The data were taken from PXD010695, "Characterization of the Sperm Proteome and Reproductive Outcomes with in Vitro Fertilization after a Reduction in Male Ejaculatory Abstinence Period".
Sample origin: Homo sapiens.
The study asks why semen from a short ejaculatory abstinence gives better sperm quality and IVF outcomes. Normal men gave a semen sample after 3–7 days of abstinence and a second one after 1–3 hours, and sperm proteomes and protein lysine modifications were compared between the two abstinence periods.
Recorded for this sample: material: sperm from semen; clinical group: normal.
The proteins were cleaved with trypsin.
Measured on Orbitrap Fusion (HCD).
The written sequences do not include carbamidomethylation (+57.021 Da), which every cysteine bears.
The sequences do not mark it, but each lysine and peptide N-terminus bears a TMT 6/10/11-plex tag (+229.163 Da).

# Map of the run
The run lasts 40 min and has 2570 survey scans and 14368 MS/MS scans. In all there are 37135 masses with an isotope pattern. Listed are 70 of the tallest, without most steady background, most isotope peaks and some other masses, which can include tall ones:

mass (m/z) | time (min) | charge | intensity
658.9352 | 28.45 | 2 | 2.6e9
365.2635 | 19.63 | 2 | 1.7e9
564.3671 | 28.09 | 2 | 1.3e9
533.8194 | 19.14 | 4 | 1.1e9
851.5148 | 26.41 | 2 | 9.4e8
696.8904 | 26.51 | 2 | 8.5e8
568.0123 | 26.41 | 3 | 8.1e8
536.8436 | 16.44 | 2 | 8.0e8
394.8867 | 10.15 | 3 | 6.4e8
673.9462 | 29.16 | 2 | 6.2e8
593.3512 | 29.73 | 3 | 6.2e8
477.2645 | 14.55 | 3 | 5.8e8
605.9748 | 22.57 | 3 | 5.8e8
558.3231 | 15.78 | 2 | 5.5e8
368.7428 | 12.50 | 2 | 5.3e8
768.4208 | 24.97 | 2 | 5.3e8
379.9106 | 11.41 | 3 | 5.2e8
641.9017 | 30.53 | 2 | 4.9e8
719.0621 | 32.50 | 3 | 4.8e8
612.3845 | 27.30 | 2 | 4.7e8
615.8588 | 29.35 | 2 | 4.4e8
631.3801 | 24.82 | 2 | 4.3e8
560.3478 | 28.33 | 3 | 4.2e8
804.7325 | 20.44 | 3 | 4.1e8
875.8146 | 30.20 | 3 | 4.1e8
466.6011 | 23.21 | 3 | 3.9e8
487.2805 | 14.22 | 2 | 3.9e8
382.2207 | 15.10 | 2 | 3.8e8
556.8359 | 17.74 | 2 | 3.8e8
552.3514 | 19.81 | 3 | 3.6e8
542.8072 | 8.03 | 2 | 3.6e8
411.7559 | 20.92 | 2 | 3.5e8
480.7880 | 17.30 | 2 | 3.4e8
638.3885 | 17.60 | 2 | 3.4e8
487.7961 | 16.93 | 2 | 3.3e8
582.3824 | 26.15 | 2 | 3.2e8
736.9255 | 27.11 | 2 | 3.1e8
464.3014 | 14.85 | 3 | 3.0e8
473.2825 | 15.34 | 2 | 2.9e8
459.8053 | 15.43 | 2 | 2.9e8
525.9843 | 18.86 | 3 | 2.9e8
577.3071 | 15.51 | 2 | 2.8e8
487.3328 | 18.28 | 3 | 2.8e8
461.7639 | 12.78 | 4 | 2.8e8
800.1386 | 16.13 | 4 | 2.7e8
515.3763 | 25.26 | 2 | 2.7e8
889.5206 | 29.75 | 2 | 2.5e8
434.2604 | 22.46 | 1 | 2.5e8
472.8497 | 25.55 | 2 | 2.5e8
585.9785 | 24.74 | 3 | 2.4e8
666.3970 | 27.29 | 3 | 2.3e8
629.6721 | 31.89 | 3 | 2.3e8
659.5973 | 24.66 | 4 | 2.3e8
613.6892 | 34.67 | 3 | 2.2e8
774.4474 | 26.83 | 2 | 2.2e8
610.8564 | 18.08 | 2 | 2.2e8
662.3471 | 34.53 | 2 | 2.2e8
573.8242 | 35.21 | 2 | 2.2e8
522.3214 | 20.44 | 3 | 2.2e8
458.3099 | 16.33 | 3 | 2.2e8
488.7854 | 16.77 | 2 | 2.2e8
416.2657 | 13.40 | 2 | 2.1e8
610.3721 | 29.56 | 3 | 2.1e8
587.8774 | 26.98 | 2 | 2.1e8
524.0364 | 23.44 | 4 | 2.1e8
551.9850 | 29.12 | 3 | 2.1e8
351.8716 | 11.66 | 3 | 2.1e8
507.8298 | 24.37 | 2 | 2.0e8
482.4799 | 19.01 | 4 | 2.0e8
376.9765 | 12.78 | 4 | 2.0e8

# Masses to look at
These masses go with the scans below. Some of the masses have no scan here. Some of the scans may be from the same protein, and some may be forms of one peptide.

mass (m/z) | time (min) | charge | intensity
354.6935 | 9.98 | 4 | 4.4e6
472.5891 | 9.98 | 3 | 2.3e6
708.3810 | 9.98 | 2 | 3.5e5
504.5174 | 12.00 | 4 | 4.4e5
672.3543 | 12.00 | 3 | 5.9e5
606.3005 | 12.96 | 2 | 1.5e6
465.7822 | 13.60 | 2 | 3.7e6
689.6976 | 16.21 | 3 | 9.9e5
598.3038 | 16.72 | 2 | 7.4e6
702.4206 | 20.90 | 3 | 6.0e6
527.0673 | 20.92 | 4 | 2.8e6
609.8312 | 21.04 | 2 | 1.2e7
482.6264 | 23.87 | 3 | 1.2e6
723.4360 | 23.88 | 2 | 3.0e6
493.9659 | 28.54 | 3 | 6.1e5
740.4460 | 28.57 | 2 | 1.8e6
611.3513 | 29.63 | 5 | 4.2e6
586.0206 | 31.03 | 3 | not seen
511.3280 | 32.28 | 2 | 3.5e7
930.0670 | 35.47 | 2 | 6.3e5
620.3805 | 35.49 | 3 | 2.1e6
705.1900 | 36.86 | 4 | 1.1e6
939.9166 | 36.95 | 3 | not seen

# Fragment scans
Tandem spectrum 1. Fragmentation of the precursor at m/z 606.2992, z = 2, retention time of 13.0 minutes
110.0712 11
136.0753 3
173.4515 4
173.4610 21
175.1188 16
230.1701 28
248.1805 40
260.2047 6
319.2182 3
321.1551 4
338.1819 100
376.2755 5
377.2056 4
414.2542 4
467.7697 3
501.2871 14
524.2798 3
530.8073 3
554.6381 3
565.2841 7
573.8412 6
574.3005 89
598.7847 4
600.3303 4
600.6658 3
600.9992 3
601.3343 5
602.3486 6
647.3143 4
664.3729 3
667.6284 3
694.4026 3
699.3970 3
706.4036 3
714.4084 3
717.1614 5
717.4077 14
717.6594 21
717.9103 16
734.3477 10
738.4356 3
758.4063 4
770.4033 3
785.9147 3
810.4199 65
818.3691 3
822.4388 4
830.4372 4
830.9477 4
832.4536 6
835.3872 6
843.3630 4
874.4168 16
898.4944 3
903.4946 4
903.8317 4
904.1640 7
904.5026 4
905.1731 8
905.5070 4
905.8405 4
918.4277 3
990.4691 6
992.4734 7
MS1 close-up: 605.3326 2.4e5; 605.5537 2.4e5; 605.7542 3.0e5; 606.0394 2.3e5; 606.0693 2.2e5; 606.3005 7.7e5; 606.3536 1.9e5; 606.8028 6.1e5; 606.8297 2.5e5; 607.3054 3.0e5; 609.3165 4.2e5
Putative peptide: M[Oxidation]TSPPDYR
Certainty: 0.99
Alternative assignments: none found
Ion assignments:
ion	m/z
imm Y	136.08
y(1)	175.12
whole tag	230.17
y(2)-NH3	321.16
y(2)	338.18
b(1)	377.21
b(2)-CH4SO	414.25
b(3)-CH4SO	501.29
b(3)	565.28
parent-CH4SO++	574.30
y(5)	647.31
y(6)	734.35
b(6)-CH4SO	810.42
y(7)-NH3	818.37
y(7)	835.39
b(6)	874.42

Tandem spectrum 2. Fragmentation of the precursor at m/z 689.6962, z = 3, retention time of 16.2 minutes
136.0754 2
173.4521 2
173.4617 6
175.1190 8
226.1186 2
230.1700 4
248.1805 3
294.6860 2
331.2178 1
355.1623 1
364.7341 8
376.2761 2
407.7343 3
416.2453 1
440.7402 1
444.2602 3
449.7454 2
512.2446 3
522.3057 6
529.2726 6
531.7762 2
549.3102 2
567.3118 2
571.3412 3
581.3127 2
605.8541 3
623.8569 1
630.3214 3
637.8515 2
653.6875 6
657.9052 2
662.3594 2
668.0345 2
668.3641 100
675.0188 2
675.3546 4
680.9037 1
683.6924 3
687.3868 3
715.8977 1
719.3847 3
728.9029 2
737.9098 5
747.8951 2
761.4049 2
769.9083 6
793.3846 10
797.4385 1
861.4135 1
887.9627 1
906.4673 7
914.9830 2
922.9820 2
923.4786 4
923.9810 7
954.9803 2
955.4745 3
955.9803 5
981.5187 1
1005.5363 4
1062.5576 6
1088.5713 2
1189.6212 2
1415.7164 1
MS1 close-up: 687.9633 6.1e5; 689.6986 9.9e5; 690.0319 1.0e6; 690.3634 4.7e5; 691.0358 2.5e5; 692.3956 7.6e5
Putative peptide: TTRPETM[Oxidation]VIYTPQER
Certainty: 0.99
Alternative assignments: none found
Ion assignments:
ion	m/z
imm Y	136.08
y(1)	175.12
whole tag	230.17
b(3)++	294.69
b(1)	331.22
internal PQE	355.16
b(5)++	407.73
b(6)-NH3++	449.75
y(4)-NH3	512.24
y(4)	529.27
b(7)++	531.78
b(3)-NH3	571.34
b(8)++	581.31
y(5)	630.32
b(9)++	637.85
parent-CH4SO+++	668.36
parent-H2O+++	683.69
b(10)++	719.38
b(11)++	769.91
y(6)	793.38
b(5)-NH3	797.44
y(7)	906.47
y(8)	1005.54
y(9)-CH4SO	1088.57
y(10)-CH4SO	1189.62
y(12)-CH4SO	1415.72

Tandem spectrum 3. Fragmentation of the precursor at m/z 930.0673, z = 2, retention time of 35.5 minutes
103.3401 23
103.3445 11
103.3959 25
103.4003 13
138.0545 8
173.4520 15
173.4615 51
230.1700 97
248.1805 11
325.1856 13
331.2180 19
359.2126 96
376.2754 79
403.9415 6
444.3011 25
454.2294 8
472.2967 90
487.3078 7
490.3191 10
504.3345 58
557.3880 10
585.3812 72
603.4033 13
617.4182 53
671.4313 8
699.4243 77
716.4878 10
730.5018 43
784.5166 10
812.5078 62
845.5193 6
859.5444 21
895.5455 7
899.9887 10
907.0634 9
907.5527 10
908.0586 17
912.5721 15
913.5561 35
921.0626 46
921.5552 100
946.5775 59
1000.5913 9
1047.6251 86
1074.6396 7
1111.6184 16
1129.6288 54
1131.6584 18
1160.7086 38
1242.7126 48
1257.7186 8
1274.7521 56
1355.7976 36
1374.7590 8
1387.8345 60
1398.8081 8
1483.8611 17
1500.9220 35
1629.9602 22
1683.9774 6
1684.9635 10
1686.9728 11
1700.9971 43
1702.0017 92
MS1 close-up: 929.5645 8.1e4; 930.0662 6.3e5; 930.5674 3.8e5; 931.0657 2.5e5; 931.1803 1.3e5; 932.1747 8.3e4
Putative peptide: EILNLTSELLQK
Certainty: 0.99
Alternative assignments: none found
Ion assignments:
ion	m/z
whole tag	230.17
a(1)	331.22
b(1)	359.21
y(1)	376.28
a(2)	444.30
b(2)	472.30
y(2)-NH3	487.31
y(2)	504.33
a(3)	557.39
b(3)	585.38
y(3)	617.42
a(4)	671.43
b(4)	699.42
y(4)	730.50
a(5)	784.52
b(5)	812.51
y(5)	859.54
b(6)-H2O	895.55
b(6)	913.56
parent-H2O++	921.06
parent-NH3++	921.56
y(6)	946.58
b(7)	1000.59
y(7)	1047.63
b(8)-H2O	1111.62
b(8)	1129.63
y(8)	1160.71
b(9)	1242.71
y(9)-NH3	1257.72
y(9)	1274.75
b(10)	1355.80
y(10)	1387.83
b(11)	1483.86
y(11)	1500.92

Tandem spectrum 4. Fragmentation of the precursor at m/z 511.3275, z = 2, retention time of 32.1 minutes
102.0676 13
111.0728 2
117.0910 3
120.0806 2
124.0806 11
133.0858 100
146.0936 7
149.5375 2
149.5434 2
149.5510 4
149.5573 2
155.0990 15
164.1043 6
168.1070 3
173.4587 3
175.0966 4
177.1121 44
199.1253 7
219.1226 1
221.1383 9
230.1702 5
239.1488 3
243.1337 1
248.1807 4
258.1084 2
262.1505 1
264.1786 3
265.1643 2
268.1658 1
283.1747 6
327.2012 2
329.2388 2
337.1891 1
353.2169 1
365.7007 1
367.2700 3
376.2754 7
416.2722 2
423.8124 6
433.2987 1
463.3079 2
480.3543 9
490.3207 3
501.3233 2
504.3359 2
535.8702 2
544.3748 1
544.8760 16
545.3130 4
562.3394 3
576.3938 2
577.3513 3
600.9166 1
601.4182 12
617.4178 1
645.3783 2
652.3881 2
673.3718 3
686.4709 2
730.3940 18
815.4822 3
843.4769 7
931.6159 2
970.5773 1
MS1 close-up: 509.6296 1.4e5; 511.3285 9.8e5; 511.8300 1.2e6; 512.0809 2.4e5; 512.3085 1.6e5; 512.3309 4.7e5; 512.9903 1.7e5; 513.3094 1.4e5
Putative peptide: no confident match

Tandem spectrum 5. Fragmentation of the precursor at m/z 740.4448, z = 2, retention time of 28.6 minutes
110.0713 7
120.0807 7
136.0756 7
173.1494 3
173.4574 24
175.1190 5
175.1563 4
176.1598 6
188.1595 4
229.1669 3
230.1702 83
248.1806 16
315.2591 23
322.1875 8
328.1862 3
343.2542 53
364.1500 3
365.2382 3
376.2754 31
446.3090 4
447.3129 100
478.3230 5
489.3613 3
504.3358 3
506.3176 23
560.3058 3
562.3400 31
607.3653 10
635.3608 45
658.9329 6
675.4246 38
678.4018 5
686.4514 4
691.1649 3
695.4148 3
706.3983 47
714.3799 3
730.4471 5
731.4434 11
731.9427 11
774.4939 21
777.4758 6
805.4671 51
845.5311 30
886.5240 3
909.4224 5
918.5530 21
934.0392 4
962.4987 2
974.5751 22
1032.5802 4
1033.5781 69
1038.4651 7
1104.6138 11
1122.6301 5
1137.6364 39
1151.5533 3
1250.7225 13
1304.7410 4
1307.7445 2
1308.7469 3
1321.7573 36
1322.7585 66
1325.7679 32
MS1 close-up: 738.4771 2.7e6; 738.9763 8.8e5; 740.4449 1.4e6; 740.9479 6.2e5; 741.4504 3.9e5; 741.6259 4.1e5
Putative peptide: LYEAVIDAK
Certainty: 0.99
Alternative assignments: none found
Ion assignments:
ion	m/z
imm Y	136.08
whole tag	230.17
a(1)	315.26
internal VID	328.19
b(1)	343.25
internal YEA	364.15
y(1)	376.28
y(2)	447.31
a(2)	478.32
b(2)	506.32
y(3)	562.34
a(3)	607.37
b(3)	635.36
y(4)	675.42
a(4)	678.40
b(4)	706.40
parent-H2O++	731.44
parent-H2O++ iso1	731.94
y(5)	774.49
a(5)	777.48
b(5)	805.47
y(6)	845.53
b(6)	918.55
y(7)	974.58
b(7)	1033.58
b(8)	1104.61
y(8)	1137.64

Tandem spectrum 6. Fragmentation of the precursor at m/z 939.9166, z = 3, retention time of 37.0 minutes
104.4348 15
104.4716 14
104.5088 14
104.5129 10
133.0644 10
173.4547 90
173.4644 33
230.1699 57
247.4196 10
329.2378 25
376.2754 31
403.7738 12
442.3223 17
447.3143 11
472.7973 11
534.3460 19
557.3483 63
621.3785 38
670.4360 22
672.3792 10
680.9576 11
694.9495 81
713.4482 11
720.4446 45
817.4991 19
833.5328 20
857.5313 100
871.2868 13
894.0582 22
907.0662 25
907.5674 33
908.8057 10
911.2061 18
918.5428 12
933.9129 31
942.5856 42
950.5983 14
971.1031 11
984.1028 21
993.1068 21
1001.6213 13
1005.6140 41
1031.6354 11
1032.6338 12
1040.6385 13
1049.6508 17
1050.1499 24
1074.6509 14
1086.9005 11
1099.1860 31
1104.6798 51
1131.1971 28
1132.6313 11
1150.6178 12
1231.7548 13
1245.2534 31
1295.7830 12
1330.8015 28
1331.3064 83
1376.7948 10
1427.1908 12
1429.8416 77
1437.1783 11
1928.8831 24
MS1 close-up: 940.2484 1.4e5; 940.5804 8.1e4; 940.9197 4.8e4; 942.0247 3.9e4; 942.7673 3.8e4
Putative peptide: VIDLFTIKPLDVATIVSSAK
Certainty: 0.99
Alternative assignments: none found
Ion assignments:
ion	m/z
whole tag	230.17
b(1)	329.24
y(1)	376.28
b(2)	442.32
y(2)	447.31
y(3)	534.35
b(3)	557.35
y(4)	621.38
b(4)	670.44
b(8)++	694.95
y(5)	720.44
b(5)	817.50
y(6)	833.53
b(11)++	857.53
y(13)++	894.06
b(12)++	907.07
b(12)++ iso1	907.57
b(6)	918.54
parent-H2O+++	933.91
b(13)++	942.59
y(14)++	950.60
b(14)-H2O++	984.10
b(14)++	993.11
y(8)	1005.61
b(7)	1031.64
b(7) iso1	1032.63
b(15)-H2O++	1040.64
b(15)++	1049.65
b(15)++ iso1	1050.15
y(16)++	1074.65
b(16)++	1099.19
y(9)	1104.68
y(17)++	1131.20
y(19)++	1245.25
y(12)	1429.84

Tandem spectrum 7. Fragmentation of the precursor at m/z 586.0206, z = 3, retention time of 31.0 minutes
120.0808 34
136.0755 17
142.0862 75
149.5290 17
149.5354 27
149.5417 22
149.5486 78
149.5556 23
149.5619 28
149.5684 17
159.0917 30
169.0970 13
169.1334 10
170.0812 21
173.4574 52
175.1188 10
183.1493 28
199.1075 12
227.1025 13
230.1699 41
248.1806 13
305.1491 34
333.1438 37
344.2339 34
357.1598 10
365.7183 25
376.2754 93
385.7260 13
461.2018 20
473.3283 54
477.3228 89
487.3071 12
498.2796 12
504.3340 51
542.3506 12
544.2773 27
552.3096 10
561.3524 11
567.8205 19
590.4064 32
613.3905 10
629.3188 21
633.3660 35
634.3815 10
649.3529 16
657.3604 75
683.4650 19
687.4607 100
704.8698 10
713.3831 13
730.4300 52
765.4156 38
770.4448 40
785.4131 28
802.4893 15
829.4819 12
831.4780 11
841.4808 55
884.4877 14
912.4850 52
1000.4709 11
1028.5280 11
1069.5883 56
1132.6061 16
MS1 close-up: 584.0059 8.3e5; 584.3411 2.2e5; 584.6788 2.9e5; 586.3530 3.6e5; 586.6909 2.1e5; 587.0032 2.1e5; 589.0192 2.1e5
Putative peptide: PGCIIALDPITK
Certainty: 0.99
Alternative assignments: none found
Ion assignments:
ion	m/z
whole tag	230.17
y(4)++	344.23
y(1)	376.28
y(2)	477.32
b(3)	544.28
y(3)	590.41
b(4)	657.36
y(4)	687.46
b(5)	770.44
y(5)	802.49
b(6)	841.48
b(8)	1069.59

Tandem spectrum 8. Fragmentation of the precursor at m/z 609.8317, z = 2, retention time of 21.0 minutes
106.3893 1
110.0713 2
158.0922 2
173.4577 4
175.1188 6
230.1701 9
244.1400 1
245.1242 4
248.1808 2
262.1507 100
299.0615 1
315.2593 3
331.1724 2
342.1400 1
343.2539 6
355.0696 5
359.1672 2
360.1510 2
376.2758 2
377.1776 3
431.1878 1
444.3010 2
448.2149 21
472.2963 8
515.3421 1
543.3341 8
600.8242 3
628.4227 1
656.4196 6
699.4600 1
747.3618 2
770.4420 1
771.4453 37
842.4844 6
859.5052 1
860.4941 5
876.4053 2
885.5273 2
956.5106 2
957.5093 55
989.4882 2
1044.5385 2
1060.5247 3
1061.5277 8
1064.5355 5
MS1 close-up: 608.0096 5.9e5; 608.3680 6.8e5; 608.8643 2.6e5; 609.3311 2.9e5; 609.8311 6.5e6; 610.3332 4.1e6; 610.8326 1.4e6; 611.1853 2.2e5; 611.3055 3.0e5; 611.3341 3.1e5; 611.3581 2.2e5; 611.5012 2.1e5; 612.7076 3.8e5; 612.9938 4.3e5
Putative peptide: LEALDAN[Deamidated]SR
Certainty: 0.99
Alternative assignments: none found
Ion assignments:
ion	m/z
y(1)-NH3	158.09
y(1)	175.12
whole tag	230.17
y(2)-H2O	244.14
y(2)-NH3	245.12
y(2)	262.15
a(1)	315.26
b(1)	343.25
y(3)-H2O	359.17
y(3)-NH3	360.15
y(3)	377.18
y(4)-NH3	431.19
a(2)	444.30
y(4)	448.21
b(2)	472.30
a(3)	515.34
b(3)	543.33
parent-H2O++	600.82
a(4)	628.42
b(4)	656.42
y(7)	747.36
b(5)	771.45
b(6)	842.48
y(8)	876.41
b(7)	957.51
b(8)	1044.54

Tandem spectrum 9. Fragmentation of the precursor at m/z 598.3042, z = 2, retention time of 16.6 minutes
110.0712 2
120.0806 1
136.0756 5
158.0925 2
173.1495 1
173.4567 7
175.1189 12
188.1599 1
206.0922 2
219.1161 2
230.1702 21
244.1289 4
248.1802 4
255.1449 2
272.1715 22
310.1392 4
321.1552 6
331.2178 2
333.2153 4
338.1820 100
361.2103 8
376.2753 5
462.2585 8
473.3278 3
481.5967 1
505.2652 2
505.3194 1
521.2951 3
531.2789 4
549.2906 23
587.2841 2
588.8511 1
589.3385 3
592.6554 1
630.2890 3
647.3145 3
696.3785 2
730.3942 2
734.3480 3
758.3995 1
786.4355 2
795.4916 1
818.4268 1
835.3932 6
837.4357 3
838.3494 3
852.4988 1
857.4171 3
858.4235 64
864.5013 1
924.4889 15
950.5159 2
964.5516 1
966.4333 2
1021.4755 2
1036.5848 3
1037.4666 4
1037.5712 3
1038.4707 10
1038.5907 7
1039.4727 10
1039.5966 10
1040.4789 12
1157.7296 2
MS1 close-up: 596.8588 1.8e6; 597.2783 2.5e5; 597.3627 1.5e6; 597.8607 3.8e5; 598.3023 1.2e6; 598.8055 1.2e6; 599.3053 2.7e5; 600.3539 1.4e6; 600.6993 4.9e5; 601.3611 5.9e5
Relative to scan 1, this peptide measures about 15.99 Da lighter. Shared peaks include scan 1's y(1), y(2), y(5), y(6) and y(7). Moved by the same mass: scan 1's b(1) to 361.21, b(3) to 549.29, b(6) to 858.42.
Putative peptide: MTSPPDYR
Certainty: 0.99
Alternative assignments: none found
Ion assignments:
ion	m/z
imm Y	136.08
y(1)-NH3	158.09
y(1)	175.12
whole tag	230.17
internal PPD	310.14
y(2)-NH3	321.16
a(1)	333.22
y(2)	338.18
b(1)	361.21
b(2)	462.26
a(3)	521.30
b(3)-H2O	531.28
b(3)	549.29
y(5)-NH3	630.29
y(5)	647.31
y(6)	734.35
y(7)	835.39
b(6)	858.42

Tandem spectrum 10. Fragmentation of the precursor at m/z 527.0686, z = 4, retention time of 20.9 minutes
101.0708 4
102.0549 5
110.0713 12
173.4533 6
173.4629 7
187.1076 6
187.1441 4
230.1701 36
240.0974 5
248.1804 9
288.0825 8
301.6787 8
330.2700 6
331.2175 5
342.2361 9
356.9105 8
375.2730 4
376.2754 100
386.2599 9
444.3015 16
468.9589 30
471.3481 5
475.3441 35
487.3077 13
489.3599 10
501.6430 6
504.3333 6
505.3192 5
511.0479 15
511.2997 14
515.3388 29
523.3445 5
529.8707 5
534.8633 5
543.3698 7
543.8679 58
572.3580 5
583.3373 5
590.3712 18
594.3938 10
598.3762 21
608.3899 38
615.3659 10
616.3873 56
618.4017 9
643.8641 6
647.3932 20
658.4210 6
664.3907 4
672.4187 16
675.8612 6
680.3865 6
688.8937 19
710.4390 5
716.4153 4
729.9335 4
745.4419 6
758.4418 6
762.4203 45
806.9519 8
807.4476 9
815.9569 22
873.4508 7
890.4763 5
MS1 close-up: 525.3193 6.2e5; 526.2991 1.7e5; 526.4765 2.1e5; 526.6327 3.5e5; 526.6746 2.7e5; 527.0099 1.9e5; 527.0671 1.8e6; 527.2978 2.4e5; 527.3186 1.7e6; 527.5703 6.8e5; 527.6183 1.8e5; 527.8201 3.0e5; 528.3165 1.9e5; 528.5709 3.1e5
Putative peptide: TLATIKEQN[Deamidated]GDVK
Certainty: 0.99
Alternative assignments: none found
Ion assignments:
ion	m/z
imm Q	101.07
imm E	102.05
whole tag	230.17
internal N[Deamidated]GD	288.08
b(1)	331.22
y(1)	376.28
b(2)	444.30
internal IK	471.35
y(2)	475.34
internal KE	487.31
b(3)	515.34
b(6)-H2O++	534.86
b(6)++	543.87
y(3)-H2O	572.36
y(3)	590.37
b(4)-H2O	598.38
b(7)++	608.39
internal KEQ	615.37
b(4)	616.39
y(4)	647.39
b(8)++	672.42
y(8)-NH3++	680.39
y(8)++	688.89
b(9)++	729.93
y(9)++	745.44
b(10)++	758.44
y(5)	762.42
b(11)-H2O++	806.95
b(11)-NH3++	807.45
b(11)++	815.96
y(6)-NH3	873.45
y(6)	890.48

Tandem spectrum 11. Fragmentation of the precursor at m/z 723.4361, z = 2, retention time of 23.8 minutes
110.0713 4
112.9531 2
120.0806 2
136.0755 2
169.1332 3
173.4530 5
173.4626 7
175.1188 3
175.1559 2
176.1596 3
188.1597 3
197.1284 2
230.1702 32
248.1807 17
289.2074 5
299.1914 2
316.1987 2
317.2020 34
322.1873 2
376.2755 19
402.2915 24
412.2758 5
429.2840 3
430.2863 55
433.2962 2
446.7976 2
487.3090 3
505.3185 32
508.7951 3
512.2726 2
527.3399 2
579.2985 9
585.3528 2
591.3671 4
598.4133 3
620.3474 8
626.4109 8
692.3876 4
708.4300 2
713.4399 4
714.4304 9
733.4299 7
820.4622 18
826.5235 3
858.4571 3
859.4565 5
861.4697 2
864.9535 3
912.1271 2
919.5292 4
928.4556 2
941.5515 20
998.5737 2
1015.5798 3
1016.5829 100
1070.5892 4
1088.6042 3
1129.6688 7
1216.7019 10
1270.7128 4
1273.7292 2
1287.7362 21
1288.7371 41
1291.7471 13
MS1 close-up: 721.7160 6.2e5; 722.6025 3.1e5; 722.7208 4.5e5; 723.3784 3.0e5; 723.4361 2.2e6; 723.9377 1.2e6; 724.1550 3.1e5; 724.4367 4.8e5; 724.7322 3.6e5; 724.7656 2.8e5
Putative peptide: SIPVSLDEK
Certainty: 0.99
Alternative assignments: none found
Ion assignments:
ion	m/z
internal PV-CO	169.13
internal PV	197.13
whole tag	230.17
a(1)	289.21
b(1)	317.20
y(1)	376.28
a(2)	402.29
b(2)-H2O	412.28
b(2)	430.29
y(2)-H2O	487.31
y(2)	505.32
y(7)++	508.80
internal PVSLD	512.27
b(3)	527.34
a(4)	598.41
y(3)	620.35
b(4)	626.41
b(5)	713.44
parent-H2O++	714.43
y(4)	733.43
y(5)	820.46
b(6)	826.52
y(6)	919.53
b(7)	941.55
y(7)-H2O	998.57
y(7)	1016.58
b(8)	1070.59
y(8)	1129.67

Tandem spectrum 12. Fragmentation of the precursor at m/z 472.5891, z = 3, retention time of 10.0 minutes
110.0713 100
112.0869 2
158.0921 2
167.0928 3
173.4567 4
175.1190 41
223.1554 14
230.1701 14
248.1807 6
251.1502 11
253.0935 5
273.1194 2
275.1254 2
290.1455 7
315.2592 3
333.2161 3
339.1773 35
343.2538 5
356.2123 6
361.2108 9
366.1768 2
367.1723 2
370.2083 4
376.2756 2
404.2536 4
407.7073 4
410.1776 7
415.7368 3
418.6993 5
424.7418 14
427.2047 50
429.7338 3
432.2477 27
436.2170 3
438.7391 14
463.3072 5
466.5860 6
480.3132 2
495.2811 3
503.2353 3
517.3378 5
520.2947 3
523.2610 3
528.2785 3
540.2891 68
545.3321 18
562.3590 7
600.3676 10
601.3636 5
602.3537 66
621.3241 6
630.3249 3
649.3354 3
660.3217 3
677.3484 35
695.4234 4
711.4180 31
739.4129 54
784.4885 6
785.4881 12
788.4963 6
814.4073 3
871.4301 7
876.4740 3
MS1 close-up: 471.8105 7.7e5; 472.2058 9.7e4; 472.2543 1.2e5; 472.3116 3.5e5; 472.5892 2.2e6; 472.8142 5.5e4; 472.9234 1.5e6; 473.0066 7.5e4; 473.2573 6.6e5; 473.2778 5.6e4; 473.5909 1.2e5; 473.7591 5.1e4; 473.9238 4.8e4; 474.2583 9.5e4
Putative peptide: MAIGHHIHDR
Certainty: 0.99
Alternative assignments: none found
Ion assignments:
ion	m/z
imm H	110.07
imm R-NH3	112.09
y(1)-NH3	158.09
y(1)	175.12
internal HI-CO	223.16
whole tag	230.17
internal HI	251.15
internal HD	253.09
y(2)-NH3	273.12
internal HH	275.13
y(2)	290.15
a(1)	333.22
y(5)++	339.18
b(1)	361.21
internal IHD	366.18
b(5)++	370.21
a(2)	404.25
y(6)++	407.71
y(3)-NH3	410.18
y(3)	427.20
b(6)-H2O++	429.73
b(2)	432.25
y(7)++	436.22
b(6)++	438.74
parent-H2O+++	466.59
b(7)++	495.28
internal HIHD	503.24
a(3)	517.34
y(4)-NH3	523.26
y(9)++	528.28
y(4)	540.29
b(3)	545.33
b(4)	602.35
b(9)++	621.32
y(5)-NH3	660.32
y(5)	677.35
a(5)	711.42
b(5)	739.41
y(6)	814.41
y(7)	871.43
b(6)	876.47

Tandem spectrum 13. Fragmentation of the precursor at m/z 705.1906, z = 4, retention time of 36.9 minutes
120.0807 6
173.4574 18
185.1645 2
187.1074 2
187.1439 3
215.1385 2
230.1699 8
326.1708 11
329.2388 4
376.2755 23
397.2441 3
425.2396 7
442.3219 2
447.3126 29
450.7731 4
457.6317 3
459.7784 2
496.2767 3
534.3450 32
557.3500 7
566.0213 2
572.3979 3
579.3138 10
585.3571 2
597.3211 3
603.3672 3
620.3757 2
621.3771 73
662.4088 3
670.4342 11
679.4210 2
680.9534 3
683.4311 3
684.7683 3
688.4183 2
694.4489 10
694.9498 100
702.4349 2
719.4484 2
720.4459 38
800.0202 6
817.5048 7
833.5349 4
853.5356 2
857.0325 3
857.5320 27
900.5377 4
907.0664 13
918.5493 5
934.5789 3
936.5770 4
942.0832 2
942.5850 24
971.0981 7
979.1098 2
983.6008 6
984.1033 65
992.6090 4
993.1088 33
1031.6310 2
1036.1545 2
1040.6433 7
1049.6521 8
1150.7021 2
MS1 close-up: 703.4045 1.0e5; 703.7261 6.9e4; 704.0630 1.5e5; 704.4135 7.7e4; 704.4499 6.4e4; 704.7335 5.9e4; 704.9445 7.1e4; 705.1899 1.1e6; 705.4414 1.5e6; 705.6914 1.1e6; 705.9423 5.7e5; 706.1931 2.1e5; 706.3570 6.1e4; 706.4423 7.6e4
The same neutral mass as scan 6, at another charge and at about the same time. Shared peaks include scan 6's b(14)++, b(15)++, y(1), y(2), y(3), y(4), y(5) and y(6).
Putative peptide: VIDLFTIKPLDVATIVSSAK
Certainty: 0.99
Alternative assignments: none found
Ion assignments:
ion	m/z
imm F	120.08
internal VS	187.11
internal TI-CO	187.14
internal TI	215.14
whole tag	230.17
internal PLD	326.17
b(1)	329.24
y(1)	376.28
internal PLDV	425.24
b(2)	442.32
y(2)	447.31
internal PLDVA	496.28
y(3)	534.35
b(3)	557.35
internal TIK	572.40
internal PLDVAT	597.32
y(4)-H2O	603.37
y(4)	621.38
b(4)	670.43
internal KPLD	683.43
b(8)++	694.95
y(5)-H2O	702.43
y(5)	720.45
b(10)++	800.02
b(5)	817.50
y(6)	833.53
b(11)++	857.53
b(6)-H2O	900.54
b(12)++	907.07
b(6)	918.55
y(7)	934.58
y(14)-NH3++	942.08
b(13)++	942.59
b(14)-H2O++	984.10
y(15)-NH3++	992.61
b(14)++	993.11
b(7)	1031.63
b(15)-H2O++	1040.64
b(15)++	1049.65

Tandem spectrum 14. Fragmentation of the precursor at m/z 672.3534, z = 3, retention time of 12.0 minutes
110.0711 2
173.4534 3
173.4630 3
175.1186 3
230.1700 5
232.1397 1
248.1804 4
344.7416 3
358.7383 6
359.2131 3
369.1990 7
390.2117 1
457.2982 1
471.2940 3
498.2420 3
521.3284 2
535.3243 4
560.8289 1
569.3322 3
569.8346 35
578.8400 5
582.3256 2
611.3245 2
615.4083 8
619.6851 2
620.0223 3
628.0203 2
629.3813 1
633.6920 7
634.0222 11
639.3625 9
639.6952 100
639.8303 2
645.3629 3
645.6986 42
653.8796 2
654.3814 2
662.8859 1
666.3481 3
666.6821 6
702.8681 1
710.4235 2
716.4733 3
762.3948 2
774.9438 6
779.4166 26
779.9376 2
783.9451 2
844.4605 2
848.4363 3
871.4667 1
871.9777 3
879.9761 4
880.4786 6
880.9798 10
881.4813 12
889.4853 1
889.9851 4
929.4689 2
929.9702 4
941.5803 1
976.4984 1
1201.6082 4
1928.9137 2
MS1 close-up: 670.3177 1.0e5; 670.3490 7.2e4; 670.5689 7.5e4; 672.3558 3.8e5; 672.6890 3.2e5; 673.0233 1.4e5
Putative peptide: EKPQQS[Phospho]PAIEHGR
Certainty: 0.99
Alternative assignments: none found
Ion assignments:
ion	m/z
imm H	110.07
y(1)	175.12
whole tag	230.17
y(2)	232.14
b(2)++	358.74
b(1)	359.21
y(3)	369.20
y(7)++	390.21
b(4)++	471.29
y(4)	498.24
b(5)++	535.32
b(6)-H3PO4++	569.83
y(5)	611.32
parent-H3PO4+++	639.70
b(8)-H3PO4++	653.88
b(8)-H3PO4++ iso1	654.38
parent-H2O+++	666.35
parent-NH3+++	666.68
b(8)++	702.87
b(9)-H3PO4++	710.42
b(2)	716.47
y(7)-NH3	762.39
b(10)-H3PO4++	774.94
y(7)	779.42
y(12)-H3PO4++	779.94
y(8)-H3PO4	848.44
b(12)-H3PO4++	871.98
b(4)	941.58
y(9)-H3PO4	976.50
y(11)-H3PO4	1201.61

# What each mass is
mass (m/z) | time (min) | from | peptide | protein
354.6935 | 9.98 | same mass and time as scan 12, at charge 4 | MAIGHHIHDR | MLF1
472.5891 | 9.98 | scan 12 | MAIGHHIHDR | MLF1
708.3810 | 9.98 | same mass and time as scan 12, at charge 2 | MAIGHHIHDR | MLF1
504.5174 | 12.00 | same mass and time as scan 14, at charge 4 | EKPQQS[Phospho]PAIEHGR | MLF1
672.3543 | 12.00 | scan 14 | EKPQQS[Phospho]PAIEHGR | MLF1
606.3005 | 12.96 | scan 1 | M[Oxidation]TSPPDYR | TKTL1
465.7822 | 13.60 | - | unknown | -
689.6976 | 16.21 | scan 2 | TTRPETM[Oxidation]VIYTPQER | TKTL1
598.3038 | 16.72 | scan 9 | MTSPPDYR | TKTL1
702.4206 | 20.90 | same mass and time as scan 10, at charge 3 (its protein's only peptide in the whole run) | TLATIKEQN[Deamidated]GDVK | PSMD12 (rests on one peptide)
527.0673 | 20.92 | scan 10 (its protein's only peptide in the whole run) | TLATIKEQN[Deamidated]GDVK | PSMD12 (rests on one peptide)
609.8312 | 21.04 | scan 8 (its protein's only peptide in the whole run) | LEALDAN[Deamidated]SR | CLTA (rests on one peptide)
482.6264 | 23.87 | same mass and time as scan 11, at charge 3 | SIPVSLDEK | DMXL1
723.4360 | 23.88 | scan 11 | SIPVSLDEK | DMXL1
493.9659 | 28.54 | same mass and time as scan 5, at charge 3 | LYEAVIDAK | DMXL1
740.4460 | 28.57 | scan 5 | LYEAVIDAK | DMXL1
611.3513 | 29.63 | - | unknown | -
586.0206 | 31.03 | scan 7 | PGCIIALDPITK | DMXL1
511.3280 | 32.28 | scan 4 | unknown | -
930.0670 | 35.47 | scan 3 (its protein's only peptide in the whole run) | EILNLTSELLQK | SETD3 (rests on one peptide)
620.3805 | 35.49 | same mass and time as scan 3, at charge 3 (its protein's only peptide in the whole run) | EILNLTSELLQK | SETD3 (rests on one peptide)
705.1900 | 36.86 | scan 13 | VIDLFTIKPLDVATIVSSAK | TKTL1
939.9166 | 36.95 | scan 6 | VIDLFTIKPLDVATIVSSAK | TKTL1

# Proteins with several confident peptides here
- Scans 1, 2, 6, 9 and 13: 3 peptides of Transketolase-like protein 1 (TKTL1, P51854). These scans cover residues 277-284, 446-460 and 505-524 of its 596 residues.
- Scans 5, 7 and 11: 3 peptides of DmX-like protein 1 (DMXL1, Q9Y485). These scans cover residues 772-780, 810-821 and 891-899 of its 3027 residues.
- Scans 12 and 14: 2 peptides of Myeloid leukemia factor 1 (MLF1, P58340). These scans cover residues 154-163 and 235-247 of its 268 residues.